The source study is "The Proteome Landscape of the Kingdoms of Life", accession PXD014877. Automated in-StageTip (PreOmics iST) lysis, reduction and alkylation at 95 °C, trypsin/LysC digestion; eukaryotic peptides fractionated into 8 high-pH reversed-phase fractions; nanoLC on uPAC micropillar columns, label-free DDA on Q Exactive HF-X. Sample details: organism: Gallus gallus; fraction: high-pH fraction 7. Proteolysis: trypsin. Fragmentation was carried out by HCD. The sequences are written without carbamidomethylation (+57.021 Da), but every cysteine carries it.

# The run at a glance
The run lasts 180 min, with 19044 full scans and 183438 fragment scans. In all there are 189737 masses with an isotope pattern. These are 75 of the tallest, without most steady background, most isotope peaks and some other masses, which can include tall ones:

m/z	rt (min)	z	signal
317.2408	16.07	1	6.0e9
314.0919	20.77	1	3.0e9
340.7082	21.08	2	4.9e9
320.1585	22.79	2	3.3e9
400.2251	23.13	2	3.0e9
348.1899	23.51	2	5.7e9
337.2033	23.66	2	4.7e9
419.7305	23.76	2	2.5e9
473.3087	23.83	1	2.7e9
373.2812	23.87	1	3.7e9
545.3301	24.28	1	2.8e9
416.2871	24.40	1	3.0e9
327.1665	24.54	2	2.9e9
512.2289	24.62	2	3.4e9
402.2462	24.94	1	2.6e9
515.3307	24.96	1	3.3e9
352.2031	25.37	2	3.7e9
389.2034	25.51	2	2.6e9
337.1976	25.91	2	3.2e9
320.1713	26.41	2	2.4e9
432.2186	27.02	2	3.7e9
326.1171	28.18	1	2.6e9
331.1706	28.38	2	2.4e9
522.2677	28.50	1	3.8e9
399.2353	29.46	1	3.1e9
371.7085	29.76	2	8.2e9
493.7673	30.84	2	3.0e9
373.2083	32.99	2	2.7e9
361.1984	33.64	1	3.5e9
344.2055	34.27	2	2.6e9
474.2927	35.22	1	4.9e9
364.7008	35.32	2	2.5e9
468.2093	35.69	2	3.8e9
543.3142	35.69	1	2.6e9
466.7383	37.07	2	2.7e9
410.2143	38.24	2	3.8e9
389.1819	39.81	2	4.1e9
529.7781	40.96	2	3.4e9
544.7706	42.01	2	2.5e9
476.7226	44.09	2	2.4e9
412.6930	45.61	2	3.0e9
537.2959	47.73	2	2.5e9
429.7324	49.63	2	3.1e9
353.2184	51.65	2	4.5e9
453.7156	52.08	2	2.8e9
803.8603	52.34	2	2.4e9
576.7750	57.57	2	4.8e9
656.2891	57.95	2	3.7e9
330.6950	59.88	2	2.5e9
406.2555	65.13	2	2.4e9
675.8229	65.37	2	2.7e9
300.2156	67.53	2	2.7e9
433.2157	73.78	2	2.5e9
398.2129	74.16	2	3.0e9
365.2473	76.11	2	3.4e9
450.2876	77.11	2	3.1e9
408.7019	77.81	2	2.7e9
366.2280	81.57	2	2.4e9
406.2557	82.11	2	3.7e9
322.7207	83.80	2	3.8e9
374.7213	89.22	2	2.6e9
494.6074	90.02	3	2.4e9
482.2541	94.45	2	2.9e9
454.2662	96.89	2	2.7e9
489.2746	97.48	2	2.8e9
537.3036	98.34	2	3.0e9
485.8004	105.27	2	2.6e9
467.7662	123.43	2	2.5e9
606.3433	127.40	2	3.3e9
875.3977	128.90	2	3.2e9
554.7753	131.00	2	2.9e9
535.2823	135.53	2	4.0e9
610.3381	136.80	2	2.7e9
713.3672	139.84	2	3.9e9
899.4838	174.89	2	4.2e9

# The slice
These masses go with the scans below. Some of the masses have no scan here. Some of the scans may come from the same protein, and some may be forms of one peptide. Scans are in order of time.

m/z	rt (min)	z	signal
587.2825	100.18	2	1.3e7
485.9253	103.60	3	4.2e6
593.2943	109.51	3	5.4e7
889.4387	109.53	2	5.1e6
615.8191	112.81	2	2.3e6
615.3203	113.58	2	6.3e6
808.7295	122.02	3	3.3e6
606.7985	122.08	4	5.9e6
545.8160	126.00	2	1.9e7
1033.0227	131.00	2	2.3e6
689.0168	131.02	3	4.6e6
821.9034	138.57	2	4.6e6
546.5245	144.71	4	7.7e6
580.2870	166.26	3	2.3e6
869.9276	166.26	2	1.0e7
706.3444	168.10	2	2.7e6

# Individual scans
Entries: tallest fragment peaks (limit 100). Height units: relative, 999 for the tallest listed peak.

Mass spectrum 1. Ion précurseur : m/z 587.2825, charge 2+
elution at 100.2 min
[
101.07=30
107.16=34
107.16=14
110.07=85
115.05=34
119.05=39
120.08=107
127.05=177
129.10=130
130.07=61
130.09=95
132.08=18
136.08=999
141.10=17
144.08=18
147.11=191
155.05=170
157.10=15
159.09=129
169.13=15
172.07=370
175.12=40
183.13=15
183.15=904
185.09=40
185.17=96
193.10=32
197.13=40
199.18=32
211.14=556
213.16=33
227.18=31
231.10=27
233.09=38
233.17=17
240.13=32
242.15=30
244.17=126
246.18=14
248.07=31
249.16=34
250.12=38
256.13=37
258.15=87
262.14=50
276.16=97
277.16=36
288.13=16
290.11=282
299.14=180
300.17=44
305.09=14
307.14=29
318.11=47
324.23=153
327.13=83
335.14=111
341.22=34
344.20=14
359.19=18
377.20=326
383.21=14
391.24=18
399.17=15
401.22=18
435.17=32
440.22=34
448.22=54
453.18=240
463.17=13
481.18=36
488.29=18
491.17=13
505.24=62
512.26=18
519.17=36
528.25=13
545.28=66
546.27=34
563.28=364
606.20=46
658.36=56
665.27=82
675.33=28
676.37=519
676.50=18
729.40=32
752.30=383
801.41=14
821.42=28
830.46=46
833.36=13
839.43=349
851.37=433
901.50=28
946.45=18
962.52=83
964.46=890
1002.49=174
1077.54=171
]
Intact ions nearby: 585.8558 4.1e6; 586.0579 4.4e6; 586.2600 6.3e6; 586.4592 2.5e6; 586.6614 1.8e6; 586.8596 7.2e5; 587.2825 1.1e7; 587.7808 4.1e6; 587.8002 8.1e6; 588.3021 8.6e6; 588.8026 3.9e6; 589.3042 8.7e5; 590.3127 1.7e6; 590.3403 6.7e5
Call: GNYYLWTEK
Probability: 0.99
Assigned peaks:
imm Y 136.08
y5 676.37
b2 172.07
y4 563.28
y6 839.43
y3 377.20
y1 147.11
y7 1002.49
b2-NH3 155.05
y1-H2O 129.10
imm W 159.09
b3 335.14
y2 276.16
y1-NH3 130.09
y2-H2O 258.15
y4-H2O 545.28
b3-NH3 318.11
b4-NH3 481.18
int YYL 440.22
a3 307.14
y6-H2O 821.42
int LWT 401.22
a2 144.08
y3-H2O 359.19
int LWT-H2O 383.21

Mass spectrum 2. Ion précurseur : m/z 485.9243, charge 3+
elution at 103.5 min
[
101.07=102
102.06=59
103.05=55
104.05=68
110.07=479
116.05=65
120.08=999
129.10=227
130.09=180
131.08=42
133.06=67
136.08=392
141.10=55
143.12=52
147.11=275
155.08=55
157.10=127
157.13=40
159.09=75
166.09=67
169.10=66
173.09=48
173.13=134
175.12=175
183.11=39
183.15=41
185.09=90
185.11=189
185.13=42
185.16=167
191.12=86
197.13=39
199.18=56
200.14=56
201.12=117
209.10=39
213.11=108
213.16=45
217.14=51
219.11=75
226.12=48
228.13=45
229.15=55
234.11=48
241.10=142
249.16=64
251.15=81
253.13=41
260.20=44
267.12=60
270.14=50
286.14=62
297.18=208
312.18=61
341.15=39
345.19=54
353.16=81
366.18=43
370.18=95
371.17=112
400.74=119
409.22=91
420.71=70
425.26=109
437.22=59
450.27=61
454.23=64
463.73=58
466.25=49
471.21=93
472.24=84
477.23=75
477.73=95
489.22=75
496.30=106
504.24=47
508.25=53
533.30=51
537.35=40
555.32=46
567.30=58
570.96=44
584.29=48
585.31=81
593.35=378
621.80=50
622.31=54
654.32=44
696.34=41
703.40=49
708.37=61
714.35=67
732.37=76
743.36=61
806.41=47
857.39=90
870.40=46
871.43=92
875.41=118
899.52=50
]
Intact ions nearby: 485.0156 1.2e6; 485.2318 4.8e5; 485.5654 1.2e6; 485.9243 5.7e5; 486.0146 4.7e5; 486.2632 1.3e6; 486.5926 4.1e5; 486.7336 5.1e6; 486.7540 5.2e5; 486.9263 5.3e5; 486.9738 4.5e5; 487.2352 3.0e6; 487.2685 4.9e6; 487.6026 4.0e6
Call: SPSSLLYDPALHR
Probability: 0.99
Assigned peaks:
imm H 110.07
imm Y 136.08
y5 593.35
y5²⁺ 297.18
y1 175.12
a2 157.10
y3 425.26
y4 496.30
y7 871.43
b2 185.09
b5 472.24
b6 585.31
b5-H2O 454.23
y2 312.18
y6 708.37
b4-H2O 341.15

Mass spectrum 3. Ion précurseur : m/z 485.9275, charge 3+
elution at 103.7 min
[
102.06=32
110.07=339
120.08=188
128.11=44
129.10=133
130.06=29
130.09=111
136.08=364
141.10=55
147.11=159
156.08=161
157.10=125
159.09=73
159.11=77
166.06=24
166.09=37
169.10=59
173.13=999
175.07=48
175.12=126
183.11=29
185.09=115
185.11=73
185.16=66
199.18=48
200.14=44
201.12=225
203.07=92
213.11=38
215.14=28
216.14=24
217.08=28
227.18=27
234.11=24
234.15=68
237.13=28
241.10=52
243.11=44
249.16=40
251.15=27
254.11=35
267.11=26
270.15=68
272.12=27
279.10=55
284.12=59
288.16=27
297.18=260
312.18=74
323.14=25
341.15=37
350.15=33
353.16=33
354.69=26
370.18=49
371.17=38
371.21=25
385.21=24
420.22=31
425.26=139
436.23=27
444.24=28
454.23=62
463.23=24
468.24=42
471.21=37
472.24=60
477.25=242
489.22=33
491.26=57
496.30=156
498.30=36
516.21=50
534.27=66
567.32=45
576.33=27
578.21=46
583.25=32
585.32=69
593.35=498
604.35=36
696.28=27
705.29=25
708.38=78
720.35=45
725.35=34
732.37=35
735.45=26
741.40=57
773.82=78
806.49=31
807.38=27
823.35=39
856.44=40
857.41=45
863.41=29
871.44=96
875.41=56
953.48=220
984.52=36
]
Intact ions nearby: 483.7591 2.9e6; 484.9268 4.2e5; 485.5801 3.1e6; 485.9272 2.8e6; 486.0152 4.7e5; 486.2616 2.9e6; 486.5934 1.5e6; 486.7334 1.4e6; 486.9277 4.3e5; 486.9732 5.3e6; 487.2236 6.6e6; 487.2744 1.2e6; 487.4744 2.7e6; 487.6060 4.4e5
Same precursor as scan 2 and at about the same time. Recurring here: that scan's y1, y2, y3, y4, y5, y5²⁺, y6 and y7.
Call: SPSSLLYDPALHR
Probability: 0.90
Assigned peaks:
y5 593.35
imm Y 136.08
imm H 110.07
y5²⁺ 297.18
y4 496.30
y3 425.26
y1 175.12
a2 157.10
b2 185.09
y7 871.44
y6 708.38
y2 312.18
int SSL-H2O 270.15
b5-H2O 454.23
b5 472.24
int DPA 284.12
b6-H2O 567.32
b4-H2O 341.15
y8 984.52
int PSSLL 498.30
b3-H2O 254.11
b8 863.41
a5 444.24
y5-NH3 576.33
y7²⁺ 436.23
int SSL 288.16
b3 272.12
y6²⁺ 354.69
int PSSL 385.21

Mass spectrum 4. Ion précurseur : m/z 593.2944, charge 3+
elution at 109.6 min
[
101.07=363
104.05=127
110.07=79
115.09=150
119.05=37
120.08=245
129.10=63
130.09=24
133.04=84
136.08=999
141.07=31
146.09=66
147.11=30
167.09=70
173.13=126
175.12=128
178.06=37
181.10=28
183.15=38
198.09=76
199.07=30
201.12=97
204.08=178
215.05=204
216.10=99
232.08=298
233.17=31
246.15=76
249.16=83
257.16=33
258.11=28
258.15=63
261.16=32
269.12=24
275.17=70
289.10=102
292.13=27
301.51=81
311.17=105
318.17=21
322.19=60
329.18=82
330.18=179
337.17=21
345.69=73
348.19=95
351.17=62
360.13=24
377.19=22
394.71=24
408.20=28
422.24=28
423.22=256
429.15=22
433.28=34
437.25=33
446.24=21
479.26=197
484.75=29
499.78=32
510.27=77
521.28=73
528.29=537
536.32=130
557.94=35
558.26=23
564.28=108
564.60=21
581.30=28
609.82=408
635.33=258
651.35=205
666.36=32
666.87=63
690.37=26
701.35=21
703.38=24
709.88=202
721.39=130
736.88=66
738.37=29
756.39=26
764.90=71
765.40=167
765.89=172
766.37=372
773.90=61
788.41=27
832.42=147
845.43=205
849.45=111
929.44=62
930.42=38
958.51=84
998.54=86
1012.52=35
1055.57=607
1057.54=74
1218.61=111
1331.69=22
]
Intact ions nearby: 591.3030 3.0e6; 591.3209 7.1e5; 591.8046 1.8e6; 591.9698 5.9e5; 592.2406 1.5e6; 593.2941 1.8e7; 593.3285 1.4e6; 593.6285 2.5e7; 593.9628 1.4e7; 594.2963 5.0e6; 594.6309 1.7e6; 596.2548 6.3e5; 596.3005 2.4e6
Call: AAAHGINMYQEIGFQK
Probability: 0.99
Assigned peaks:
imm Y 136.08
b8 766.37
imm Q 101.07
b7 635.33
imm F 120.08
y4 479.26
a2 115.09
y7-NH3 832.42
y6 721.39
imm M 104.05
y7 849.45
imm H 110.07
b6 521.28
y2 275.17
y2-NH3 258.15
y1-H2O 129.10
b9 929.44
b4 351.17
y8 1012.52
y2-H2O 257.16
y1 147.11
a8 738.37
b5 408.20
y3 422.24
y6-H2O 703.38
y1-NH3 130.09
int IGFQ 446.24
b7²⁺ 318.17

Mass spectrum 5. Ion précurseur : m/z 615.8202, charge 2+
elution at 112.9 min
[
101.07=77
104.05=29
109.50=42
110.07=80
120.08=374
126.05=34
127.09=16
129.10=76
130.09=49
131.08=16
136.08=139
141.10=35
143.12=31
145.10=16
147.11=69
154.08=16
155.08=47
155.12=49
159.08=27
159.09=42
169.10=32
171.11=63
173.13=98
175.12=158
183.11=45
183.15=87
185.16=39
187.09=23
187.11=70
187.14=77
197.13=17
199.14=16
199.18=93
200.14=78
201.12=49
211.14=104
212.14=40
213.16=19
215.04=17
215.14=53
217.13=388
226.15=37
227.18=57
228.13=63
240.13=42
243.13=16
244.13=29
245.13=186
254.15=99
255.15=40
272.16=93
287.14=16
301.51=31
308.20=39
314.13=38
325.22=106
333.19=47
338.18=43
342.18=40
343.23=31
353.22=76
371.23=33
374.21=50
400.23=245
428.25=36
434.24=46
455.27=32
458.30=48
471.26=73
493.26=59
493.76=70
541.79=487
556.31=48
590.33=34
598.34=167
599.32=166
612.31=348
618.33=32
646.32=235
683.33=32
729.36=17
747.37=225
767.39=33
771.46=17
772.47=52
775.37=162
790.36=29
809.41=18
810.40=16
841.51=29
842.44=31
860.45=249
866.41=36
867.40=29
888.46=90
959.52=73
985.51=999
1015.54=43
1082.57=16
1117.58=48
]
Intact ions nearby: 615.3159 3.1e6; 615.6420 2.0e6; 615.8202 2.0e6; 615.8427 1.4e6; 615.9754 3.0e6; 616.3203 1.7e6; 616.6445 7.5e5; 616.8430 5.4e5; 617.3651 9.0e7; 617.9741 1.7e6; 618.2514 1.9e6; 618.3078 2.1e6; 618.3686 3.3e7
Call: FPPLYPDGAPR with an M+1 precursor
Probability: 0.99
Assigned peaks:
y9 985.51
y10²⁺ 541.79
a2 217.13
imm F 120.08
y6 612.31
y4 400.23
b2 245.13
y7 775.37
y1 175.12
imm Y 136.08
int PL 211.14
y8 888.46
int PL-CO 183.15
int PPLY 471.26
y9²⁺ isotope 493.76
y9²⁺ 493.26
int PLY 374.21
b3 342.18
y2-NH3 255.15
int PPL 308.20
int AP-CO 141.10
a5 590.33
b4 455.27
b5 618.33
int AP 169.10
y10 1082.57

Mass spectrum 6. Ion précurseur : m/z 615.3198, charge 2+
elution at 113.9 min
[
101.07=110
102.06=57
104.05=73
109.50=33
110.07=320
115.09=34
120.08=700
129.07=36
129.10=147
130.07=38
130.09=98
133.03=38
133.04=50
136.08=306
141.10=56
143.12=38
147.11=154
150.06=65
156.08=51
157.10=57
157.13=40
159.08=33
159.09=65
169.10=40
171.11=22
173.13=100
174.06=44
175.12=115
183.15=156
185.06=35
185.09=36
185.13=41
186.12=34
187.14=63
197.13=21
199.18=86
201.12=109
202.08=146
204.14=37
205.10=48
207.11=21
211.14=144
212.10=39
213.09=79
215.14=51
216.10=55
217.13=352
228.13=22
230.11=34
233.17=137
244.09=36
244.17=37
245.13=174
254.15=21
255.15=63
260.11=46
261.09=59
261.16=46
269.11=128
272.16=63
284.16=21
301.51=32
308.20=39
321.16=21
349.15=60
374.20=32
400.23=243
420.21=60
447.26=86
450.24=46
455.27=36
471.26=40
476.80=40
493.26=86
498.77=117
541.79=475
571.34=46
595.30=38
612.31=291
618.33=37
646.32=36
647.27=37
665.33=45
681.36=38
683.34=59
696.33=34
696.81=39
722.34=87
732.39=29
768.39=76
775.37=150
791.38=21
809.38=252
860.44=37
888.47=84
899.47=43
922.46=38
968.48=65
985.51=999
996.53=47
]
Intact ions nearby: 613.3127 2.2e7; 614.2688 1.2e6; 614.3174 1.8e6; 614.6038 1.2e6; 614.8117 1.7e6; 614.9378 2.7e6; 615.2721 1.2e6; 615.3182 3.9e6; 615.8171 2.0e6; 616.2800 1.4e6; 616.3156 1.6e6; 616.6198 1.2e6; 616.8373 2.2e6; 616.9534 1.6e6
Call: FPPLYPDGAPR
Probability: 0.99
Assigned peaks:
y9 985.51
imm F 120.08
y10²⁺ 541.79
a2 217.13
imm Y 136.08
y6 612.31
y4 400.23
b2 245.13
int PL-CO 183.15
y7 775.37
int PL 211.14
y1 175.12
int GA-CO 101.07
y9²⁺ 493.26
y8 888.47
int PD 213.09
y9-NH3 968.48
y2-NH3 255.15
int PPLYPD 683.34
int AP-CO 141.10
int AP 169.10
int PPL 308.20
b5 618.33
b4 455.27
int GA 129.07
int PD-CO 185.09
int DGA 244.09

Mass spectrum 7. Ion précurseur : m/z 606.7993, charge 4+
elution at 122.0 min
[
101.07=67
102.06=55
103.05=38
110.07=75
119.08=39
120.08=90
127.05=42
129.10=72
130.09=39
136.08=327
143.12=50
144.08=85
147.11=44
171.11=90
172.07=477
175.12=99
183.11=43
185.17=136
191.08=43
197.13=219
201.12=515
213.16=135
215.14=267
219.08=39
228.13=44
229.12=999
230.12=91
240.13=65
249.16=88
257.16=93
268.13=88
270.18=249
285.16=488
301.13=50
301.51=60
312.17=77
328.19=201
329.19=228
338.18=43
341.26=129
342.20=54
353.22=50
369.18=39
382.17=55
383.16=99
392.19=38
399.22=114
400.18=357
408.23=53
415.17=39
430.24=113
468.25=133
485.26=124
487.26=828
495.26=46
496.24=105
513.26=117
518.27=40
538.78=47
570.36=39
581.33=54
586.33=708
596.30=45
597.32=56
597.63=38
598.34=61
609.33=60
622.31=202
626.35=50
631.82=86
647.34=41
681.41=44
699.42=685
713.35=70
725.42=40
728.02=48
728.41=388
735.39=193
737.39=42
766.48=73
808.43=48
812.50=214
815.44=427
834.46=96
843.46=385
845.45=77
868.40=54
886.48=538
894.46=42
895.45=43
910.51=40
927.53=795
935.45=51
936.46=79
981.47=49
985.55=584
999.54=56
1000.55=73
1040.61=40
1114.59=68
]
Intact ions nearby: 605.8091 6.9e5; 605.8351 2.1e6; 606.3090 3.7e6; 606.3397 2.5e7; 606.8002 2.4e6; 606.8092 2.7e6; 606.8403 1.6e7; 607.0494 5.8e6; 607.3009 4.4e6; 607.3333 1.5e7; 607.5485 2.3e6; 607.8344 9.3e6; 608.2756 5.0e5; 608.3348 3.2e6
Call: EITQYHNIYADNQVIHFYR
Probability: 0.90
Assigned peaks:
imm Y 136.08
a2 215.14
y4 622.31
y5 735.39
y1 175.12
y6 834.46
imm F 120.08
y10²⁺ 631.82
imm H 110.07
y11²⁺ 713.35
imm Q 101.07
a1 102.06
b7-H2O 868.40
b8-H2O 981.47
y17³⁺ 728.02
y8²⁺ 538.78
y9²⁺ 596.30
y2 338.18
y14²⁺ 895.45
Probable co-eluting peptide: NGIDILVGTPGR (2+), giving b2 172.07, b3 285.16, y3 329.19, b4 400.18, y4 430.24, y5 487.26, b5 513.26, y6 586.33, b6 626.35, y7 699.42, b7 725.42, y8 812.50, y9 927.53, y10 1040.61

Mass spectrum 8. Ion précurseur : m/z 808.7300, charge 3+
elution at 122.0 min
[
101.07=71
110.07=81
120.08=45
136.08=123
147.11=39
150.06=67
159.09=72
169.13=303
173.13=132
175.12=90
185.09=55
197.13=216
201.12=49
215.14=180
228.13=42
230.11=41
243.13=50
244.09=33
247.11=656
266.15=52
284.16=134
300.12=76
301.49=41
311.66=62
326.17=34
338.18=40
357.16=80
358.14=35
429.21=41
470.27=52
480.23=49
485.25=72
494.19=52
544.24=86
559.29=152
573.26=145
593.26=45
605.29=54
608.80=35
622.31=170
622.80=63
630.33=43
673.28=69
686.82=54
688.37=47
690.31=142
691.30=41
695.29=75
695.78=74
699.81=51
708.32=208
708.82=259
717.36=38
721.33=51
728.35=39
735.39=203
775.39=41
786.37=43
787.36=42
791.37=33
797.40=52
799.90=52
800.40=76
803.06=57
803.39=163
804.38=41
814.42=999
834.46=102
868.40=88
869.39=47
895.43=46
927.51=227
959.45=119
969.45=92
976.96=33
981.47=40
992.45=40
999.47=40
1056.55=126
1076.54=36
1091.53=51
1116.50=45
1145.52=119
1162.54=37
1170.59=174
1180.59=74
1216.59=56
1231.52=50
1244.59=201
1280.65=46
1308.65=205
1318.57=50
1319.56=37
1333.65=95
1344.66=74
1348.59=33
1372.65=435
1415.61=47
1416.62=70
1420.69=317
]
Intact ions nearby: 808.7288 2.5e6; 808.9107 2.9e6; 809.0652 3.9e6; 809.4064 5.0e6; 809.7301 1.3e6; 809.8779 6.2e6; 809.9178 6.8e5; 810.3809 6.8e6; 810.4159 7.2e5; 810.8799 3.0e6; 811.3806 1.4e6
The same neutral mass as scan 7, in a different charge state and at about the same time. Recurring here: scan 7's y1, y2, y4, y5 and y6.
Call: EITQYHNIYADNQVIHFYR
Probability: 0.99
Assigned peaks:
y5 735.39
y10-H2O 1244.59
a2 215.14
y4 622.31
b9-NH3²⁺ 573.26
imm Y 136.08
b9-NH3 1145.52
y6 834.46
y1 175.12
b7-H2O 868.40
imm H 110.07
y3 485.25
imm Q 101.07
y10-H2O²⁺ 622.80
y4²⁺ 311.66
precursor-NH3³⁺ 803.06
y4-NH3 605.29
y17²⁺ 1091.53
b2 243.13
b7-NH3 869.39
y14²⁺ 895.43
imm F 120.08
b13-NH3²⁺ 787.36
b8 999.47
b8-H2O 981.47
y2 338.18
b9 1162.54
y8 1076.54
b10-NH3²⁺ 608.80
b3-H2O 326.17
y15²⁺ 976.96

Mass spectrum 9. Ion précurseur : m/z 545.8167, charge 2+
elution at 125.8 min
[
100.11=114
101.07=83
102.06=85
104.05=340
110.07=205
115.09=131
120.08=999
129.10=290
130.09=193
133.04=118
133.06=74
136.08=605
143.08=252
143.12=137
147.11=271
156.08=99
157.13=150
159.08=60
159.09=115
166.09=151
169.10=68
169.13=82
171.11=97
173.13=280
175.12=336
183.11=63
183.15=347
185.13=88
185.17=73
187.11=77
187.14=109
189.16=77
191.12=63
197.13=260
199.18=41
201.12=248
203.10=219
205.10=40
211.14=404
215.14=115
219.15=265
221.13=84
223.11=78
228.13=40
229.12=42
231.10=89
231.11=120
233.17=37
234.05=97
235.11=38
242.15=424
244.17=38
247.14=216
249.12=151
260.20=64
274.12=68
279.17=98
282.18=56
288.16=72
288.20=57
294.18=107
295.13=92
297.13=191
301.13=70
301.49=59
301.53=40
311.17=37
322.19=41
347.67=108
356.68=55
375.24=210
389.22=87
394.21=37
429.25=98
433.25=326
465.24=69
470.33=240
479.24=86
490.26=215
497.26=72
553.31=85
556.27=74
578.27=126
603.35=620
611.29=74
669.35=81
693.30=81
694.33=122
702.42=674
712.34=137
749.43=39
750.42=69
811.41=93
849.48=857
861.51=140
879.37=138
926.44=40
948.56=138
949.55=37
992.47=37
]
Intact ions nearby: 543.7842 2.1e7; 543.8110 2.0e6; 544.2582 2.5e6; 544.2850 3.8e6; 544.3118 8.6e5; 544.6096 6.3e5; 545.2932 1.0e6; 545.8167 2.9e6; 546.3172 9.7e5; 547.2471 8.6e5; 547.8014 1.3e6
Call: AAVFVLDTVR
Probability: 0.95
Assigned peaks:
imm F 120.08
y7 849.48
y6 702.42
y5 603.35
b3 242.15
y1 175.12
b2 143.08
y4 490.26
y3 375.24
y8 948.56
a2 115.09
b4 389.22

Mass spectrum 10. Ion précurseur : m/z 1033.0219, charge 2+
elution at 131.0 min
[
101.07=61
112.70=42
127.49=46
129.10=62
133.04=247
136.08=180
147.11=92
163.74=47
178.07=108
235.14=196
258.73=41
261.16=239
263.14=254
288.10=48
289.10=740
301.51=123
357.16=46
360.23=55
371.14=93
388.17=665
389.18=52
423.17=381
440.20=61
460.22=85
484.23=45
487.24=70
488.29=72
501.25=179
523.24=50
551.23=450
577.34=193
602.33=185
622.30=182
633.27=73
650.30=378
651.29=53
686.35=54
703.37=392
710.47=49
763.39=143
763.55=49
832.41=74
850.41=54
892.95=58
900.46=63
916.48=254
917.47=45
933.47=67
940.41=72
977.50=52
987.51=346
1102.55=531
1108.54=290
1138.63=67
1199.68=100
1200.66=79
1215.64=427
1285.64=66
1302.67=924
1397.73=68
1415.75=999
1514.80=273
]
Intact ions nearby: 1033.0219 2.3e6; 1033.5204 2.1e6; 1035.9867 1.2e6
Call: YVCQVLSLDANVTNQVNK
Probability: 0.99
Assigned peaks:
y13 1415.75
y12 1302.67
int CQ 289.10
int VCQ 388.17
y10 1102.55
b4 551.23
y11 1215.64
y6 703.37
b3 423.17
b5 650.30
y9 987.51
y14 1514.80
b2 263.14
y8 916.48
imm C(cam) 133.04
y2 261.16
a2 235.14
y5 602.33
a5 622.30
imm Y 136.08
int CQVL 501.25
b6 763.39
y1 147.11
b7-H2O 832.41
b5-NH3 633.27
y4 488.29
y13-H2O 1397.73
y12-NH3 1285.64
y1-H2O 129.10
imm Q 101.07
y16-H2O²⁺ 892.95
y3 360.23
b7 850.41
y6-NH3 686.35

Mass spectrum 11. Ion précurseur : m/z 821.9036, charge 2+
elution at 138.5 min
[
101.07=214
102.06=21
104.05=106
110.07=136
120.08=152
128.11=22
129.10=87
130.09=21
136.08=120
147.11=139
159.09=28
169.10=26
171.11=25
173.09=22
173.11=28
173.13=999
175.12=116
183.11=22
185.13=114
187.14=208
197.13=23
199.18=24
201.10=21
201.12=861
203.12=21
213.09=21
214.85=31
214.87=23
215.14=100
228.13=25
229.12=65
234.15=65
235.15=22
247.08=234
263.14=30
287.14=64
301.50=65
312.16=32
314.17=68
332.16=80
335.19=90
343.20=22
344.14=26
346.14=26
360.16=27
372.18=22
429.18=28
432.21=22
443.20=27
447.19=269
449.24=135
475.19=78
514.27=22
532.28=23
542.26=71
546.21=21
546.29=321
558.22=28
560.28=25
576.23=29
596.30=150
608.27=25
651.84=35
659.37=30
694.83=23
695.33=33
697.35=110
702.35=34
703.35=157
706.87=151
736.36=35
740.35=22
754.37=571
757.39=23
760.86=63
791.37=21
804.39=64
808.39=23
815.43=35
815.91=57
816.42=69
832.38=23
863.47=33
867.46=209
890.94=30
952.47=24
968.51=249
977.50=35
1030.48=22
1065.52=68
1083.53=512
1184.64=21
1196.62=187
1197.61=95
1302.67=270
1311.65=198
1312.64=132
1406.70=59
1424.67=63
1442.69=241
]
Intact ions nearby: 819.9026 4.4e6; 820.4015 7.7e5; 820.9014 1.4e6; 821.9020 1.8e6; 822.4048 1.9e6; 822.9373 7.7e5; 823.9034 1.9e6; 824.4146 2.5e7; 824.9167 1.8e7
Call: TVMDIDTLGTFNTSK
Probability: 0.99
Assigned peaks:
a2 173.13
b2 201.12
y7 754.37
y10 1083.53
b4 447.19
y9 968.51
y13 1442.69
int MD 247.08
y8 867.46
int TL-CO 187.14
y12 1311.65
y11 1196.62
imm F 120.08
y5 596.30
y1 147.11
y4 449.24
y6 697.35
imm M 104.05
int TL 215.14
y3 335.19
y1-H2O 129.10
b3 332.16
int MDID 475.19
y10²⁺ 542.26
y10-H2O 1065.52
int DI 229.12
y2 234.15
y13-H2O 1424.67
y7-H2O 736.36
b4-H2O 429.18
int MDI 360.16
int DID 344.14
int VMD 346.14
int LG 171.11
b5 560.28
int TL-H2O 197.13
a5 532.28
b2-H2O 183.11
y4-NH3 432.21
y1-NH3 130.09

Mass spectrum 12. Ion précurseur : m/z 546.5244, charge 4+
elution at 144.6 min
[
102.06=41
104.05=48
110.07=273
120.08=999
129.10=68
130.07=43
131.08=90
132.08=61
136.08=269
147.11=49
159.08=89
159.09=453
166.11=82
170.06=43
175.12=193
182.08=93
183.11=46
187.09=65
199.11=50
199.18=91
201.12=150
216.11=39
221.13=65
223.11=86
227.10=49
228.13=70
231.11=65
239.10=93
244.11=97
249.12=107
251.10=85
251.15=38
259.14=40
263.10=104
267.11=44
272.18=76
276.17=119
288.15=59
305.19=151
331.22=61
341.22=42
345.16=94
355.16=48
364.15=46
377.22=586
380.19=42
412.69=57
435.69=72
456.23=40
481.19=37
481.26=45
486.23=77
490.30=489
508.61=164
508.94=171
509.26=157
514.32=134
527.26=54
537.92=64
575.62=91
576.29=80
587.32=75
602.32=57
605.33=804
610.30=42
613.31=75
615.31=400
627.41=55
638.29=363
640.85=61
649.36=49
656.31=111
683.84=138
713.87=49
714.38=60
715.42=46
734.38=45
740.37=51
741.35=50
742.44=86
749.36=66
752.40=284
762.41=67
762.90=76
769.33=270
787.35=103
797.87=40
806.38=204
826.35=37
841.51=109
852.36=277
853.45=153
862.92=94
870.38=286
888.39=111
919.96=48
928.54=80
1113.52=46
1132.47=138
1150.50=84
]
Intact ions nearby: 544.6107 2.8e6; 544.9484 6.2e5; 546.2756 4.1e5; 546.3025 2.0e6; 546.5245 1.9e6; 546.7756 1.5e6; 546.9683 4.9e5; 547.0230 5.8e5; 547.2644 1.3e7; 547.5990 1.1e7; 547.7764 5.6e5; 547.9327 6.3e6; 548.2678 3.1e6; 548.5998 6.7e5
Call: TGWLINMHPTEVLDEDRR with an M+1 precursor
Probability: 0.99
Assigned peaks:
imm W 159.09
y10²⁺ 615.31
imm H 110.07
y13²⁺ 806.38
y1 175.12
y11²⁺ 683.84
y14²⁺ 862.92
b3 345.16
y14³⁺ 575.62
a2 131.08
b2 159.08
y2²⁺ 166.11
b10²⁺ 576.29
y15³⁺ 613.31
y12²⁺ 749.36
y13³⁺ 537.92
y2 331.22
y4²⁺ 288.15
imm M 104.05
int LIN 341.22
imm E 102.06
y13-NH3²⁺ 797.87
y11³⁺ 456.23

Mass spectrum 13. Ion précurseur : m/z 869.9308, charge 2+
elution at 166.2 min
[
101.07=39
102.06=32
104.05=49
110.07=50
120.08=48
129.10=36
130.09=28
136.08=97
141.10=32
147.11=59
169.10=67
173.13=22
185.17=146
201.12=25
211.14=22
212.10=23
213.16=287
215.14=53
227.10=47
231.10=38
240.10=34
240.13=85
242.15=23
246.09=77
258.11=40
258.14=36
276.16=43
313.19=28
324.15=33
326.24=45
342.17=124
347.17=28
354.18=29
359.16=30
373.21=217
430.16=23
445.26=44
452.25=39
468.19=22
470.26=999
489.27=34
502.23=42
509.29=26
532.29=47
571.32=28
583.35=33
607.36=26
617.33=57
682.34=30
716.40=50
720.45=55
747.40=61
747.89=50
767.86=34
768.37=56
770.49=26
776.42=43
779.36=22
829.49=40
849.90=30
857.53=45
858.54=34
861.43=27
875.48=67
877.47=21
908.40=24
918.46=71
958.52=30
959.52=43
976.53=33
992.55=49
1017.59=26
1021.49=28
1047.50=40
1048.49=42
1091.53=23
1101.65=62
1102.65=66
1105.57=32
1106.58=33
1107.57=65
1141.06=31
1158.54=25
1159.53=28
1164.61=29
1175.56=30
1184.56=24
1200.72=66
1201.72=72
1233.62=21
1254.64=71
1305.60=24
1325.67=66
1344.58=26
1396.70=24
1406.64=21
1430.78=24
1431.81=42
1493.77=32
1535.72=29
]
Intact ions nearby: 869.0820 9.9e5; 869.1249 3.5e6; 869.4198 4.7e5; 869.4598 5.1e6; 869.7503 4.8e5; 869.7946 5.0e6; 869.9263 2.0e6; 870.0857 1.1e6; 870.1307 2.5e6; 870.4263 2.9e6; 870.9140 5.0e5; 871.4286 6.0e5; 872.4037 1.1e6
Call: MNPAAFDYLVQNVEK
Probability: 0.99
Assigned peaks:
imm Y 136.08
b2 246.09
y10 1254.64
y11 1325.67
y9 1107.57
y13²⁺ 747.40
y1 147.11
y5 617.33
y6 716.40
y8 992.55
imm M 104.05
imm F 120.08
y2 276.16
y7 829.49
imm Q 101.07
y2-H2O 258.14
y1-H2O 129.10
y4 489.27
y13 1493.77
imm E 102.06
y1-NH3 130.09
b5-NH3 468.19

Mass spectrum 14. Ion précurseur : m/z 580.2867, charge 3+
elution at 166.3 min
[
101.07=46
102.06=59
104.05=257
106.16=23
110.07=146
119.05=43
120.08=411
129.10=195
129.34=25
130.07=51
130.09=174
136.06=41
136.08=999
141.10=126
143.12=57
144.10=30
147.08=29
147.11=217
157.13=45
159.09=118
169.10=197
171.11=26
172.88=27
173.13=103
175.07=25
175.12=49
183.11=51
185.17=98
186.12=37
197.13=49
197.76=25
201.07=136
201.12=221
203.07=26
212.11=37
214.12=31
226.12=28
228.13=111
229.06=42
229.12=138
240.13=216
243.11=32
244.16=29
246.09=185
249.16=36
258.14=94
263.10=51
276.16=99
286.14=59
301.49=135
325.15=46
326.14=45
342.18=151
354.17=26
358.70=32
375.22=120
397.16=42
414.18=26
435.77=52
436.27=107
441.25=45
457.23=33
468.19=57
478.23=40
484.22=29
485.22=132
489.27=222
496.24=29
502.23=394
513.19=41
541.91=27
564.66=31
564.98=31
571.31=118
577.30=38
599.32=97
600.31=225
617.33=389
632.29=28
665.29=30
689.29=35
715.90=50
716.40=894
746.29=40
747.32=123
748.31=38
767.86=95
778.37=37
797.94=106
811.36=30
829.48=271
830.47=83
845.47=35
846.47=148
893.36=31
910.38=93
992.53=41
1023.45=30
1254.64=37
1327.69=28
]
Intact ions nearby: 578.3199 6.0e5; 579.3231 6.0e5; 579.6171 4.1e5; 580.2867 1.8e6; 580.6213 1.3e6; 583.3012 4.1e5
The same neutral mass as scan 13, at another charge and at about the same time. Recurring here: scan 13's b2, y1, y2, y4, y5, y6, y7 and y10.
Call: MNPAAFDYLVQNVEK
Probability: 0.99
Assigned peaks:
imm Y 136.08
y6 716.40
imm F 120.08
int PAAFD 502.23
y5 617.33
y7 829.48
imm M 104.05
y5-NH3 600.31
y4 489.27
int VE-CO 201.12
y1 147.11
int PAA 240.13
int PA 169.10
y1-H2O 129.10
b2 246.09
y1-NH3 130.09
int VQN 342.18
int VE 229.12
b5 485.22
int PA-CO 141.10
b7 747.32
y3 375.22
int VQ 228.13
y2 276.16
y5-H2O 599.32
y2-H2O 258.14
b8 910.38
imm E 102.06
b5-NH3 468.19
y2-NH3²⁺ 130.07
int FD 263.10
imm Q 101.07
int VQNV 441.25
b2-NH3 229.06
int NP 212.11
y10 1254.64
int NV-CO 186.12
a5 457.23
y6²⁺ 358.70
int QN 243.11
b8-NH3 893.36
int NV 214.12
b9 1023.45
b6 632.29
b4 414.18

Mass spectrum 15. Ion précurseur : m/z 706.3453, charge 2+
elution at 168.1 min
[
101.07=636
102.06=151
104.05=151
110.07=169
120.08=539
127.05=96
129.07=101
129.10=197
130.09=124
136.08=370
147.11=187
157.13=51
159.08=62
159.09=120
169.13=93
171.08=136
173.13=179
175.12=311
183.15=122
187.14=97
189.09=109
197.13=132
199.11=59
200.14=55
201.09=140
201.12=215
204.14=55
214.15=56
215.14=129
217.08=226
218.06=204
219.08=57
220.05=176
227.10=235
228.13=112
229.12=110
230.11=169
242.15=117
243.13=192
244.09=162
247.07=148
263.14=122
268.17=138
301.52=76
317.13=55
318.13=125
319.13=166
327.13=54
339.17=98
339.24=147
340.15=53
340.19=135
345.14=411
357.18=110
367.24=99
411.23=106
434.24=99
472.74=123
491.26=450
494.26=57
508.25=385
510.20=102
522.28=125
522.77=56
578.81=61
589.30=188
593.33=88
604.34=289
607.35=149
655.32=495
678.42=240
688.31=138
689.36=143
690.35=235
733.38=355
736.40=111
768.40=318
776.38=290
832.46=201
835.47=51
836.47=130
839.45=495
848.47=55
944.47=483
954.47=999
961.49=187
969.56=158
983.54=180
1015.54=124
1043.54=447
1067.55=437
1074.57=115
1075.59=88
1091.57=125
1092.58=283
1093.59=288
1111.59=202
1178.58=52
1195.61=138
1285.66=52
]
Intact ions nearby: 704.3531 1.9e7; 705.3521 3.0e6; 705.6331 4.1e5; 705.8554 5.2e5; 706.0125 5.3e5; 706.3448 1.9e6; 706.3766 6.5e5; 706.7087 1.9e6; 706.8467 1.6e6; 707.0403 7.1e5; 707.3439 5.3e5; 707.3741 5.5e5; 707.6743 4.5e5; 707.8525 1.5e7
Call: TDQLDALFGFER
Probability: 0.99
Assigned peaks:
y8 954.47
imm Q 101.07
imm F 120.08
y5 655.32
y7 839.45
y9 1067.55
b3 345.14
y4 508.25
y6 768.40
y1 175.12
b2 217.08
y10-H2O²⁺ 589.30
imm E 102.06
y10 1195.61
int DQL 357.18
a2 189.09
b3-H2O 327.13
y10-NH3 1178.58

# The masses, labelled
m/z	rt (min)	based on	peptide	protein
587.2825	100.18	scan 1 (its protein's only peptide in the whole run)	GNYYLWTEK	GRAP2 (rests on one peptide)
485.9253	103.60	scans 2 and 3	SPSSLLYDPALHR	POLE
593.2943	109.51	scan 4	AAAHGINMYQEIGFQK	POLE
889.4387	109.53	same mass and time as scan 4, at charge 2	AAAHGINMYQEIGFQK	POLE
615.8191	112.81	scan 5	FPPLYPDGAPR with an M+1 precursor	POLE
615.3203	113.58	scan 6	FPPLYPDGAPR	POLE
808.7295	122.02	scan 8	EITQYHNIYADNQVIHFYR	POLE
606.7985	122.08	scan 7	EITQYHNIYADNQVIHFYR	POLE
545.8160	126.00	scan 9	AAVFVLDTVR	POLE
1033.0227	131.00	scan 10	YVCQVLSLDANVTNQVNK	POLE
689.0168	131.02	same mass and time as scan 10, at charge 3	YVCQVLSLDANVTNQVNK	POLE
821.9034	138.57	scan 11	TVMDIDTLGTFNTSK	DECR2
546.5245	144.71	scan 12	TGWLINMHPTEVLDEDRR with an M+1 precursor	POLE
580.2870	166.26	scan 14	MNPAAFDYLVQNVEK	POLE
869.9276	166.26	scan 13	MNPAAFDYLVQNVEK	POLE
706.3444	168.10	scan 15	TDQLDALFGFER	POLE

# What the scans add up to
- Scans 2, 3, 4, 5, 6, 7, 8, 9, 10, 12, 13, 14 and 15: 9 peptides of DNA polymerase epsilon catalytic subunit (POLE, A0A8V0ZUF2). These scans cover residues 35-46, 54-71, 370-385, 556-570, 689-699, 1506-1515, 1801-1819, 1823-1835 and 2099-2116 of its 2278 residues.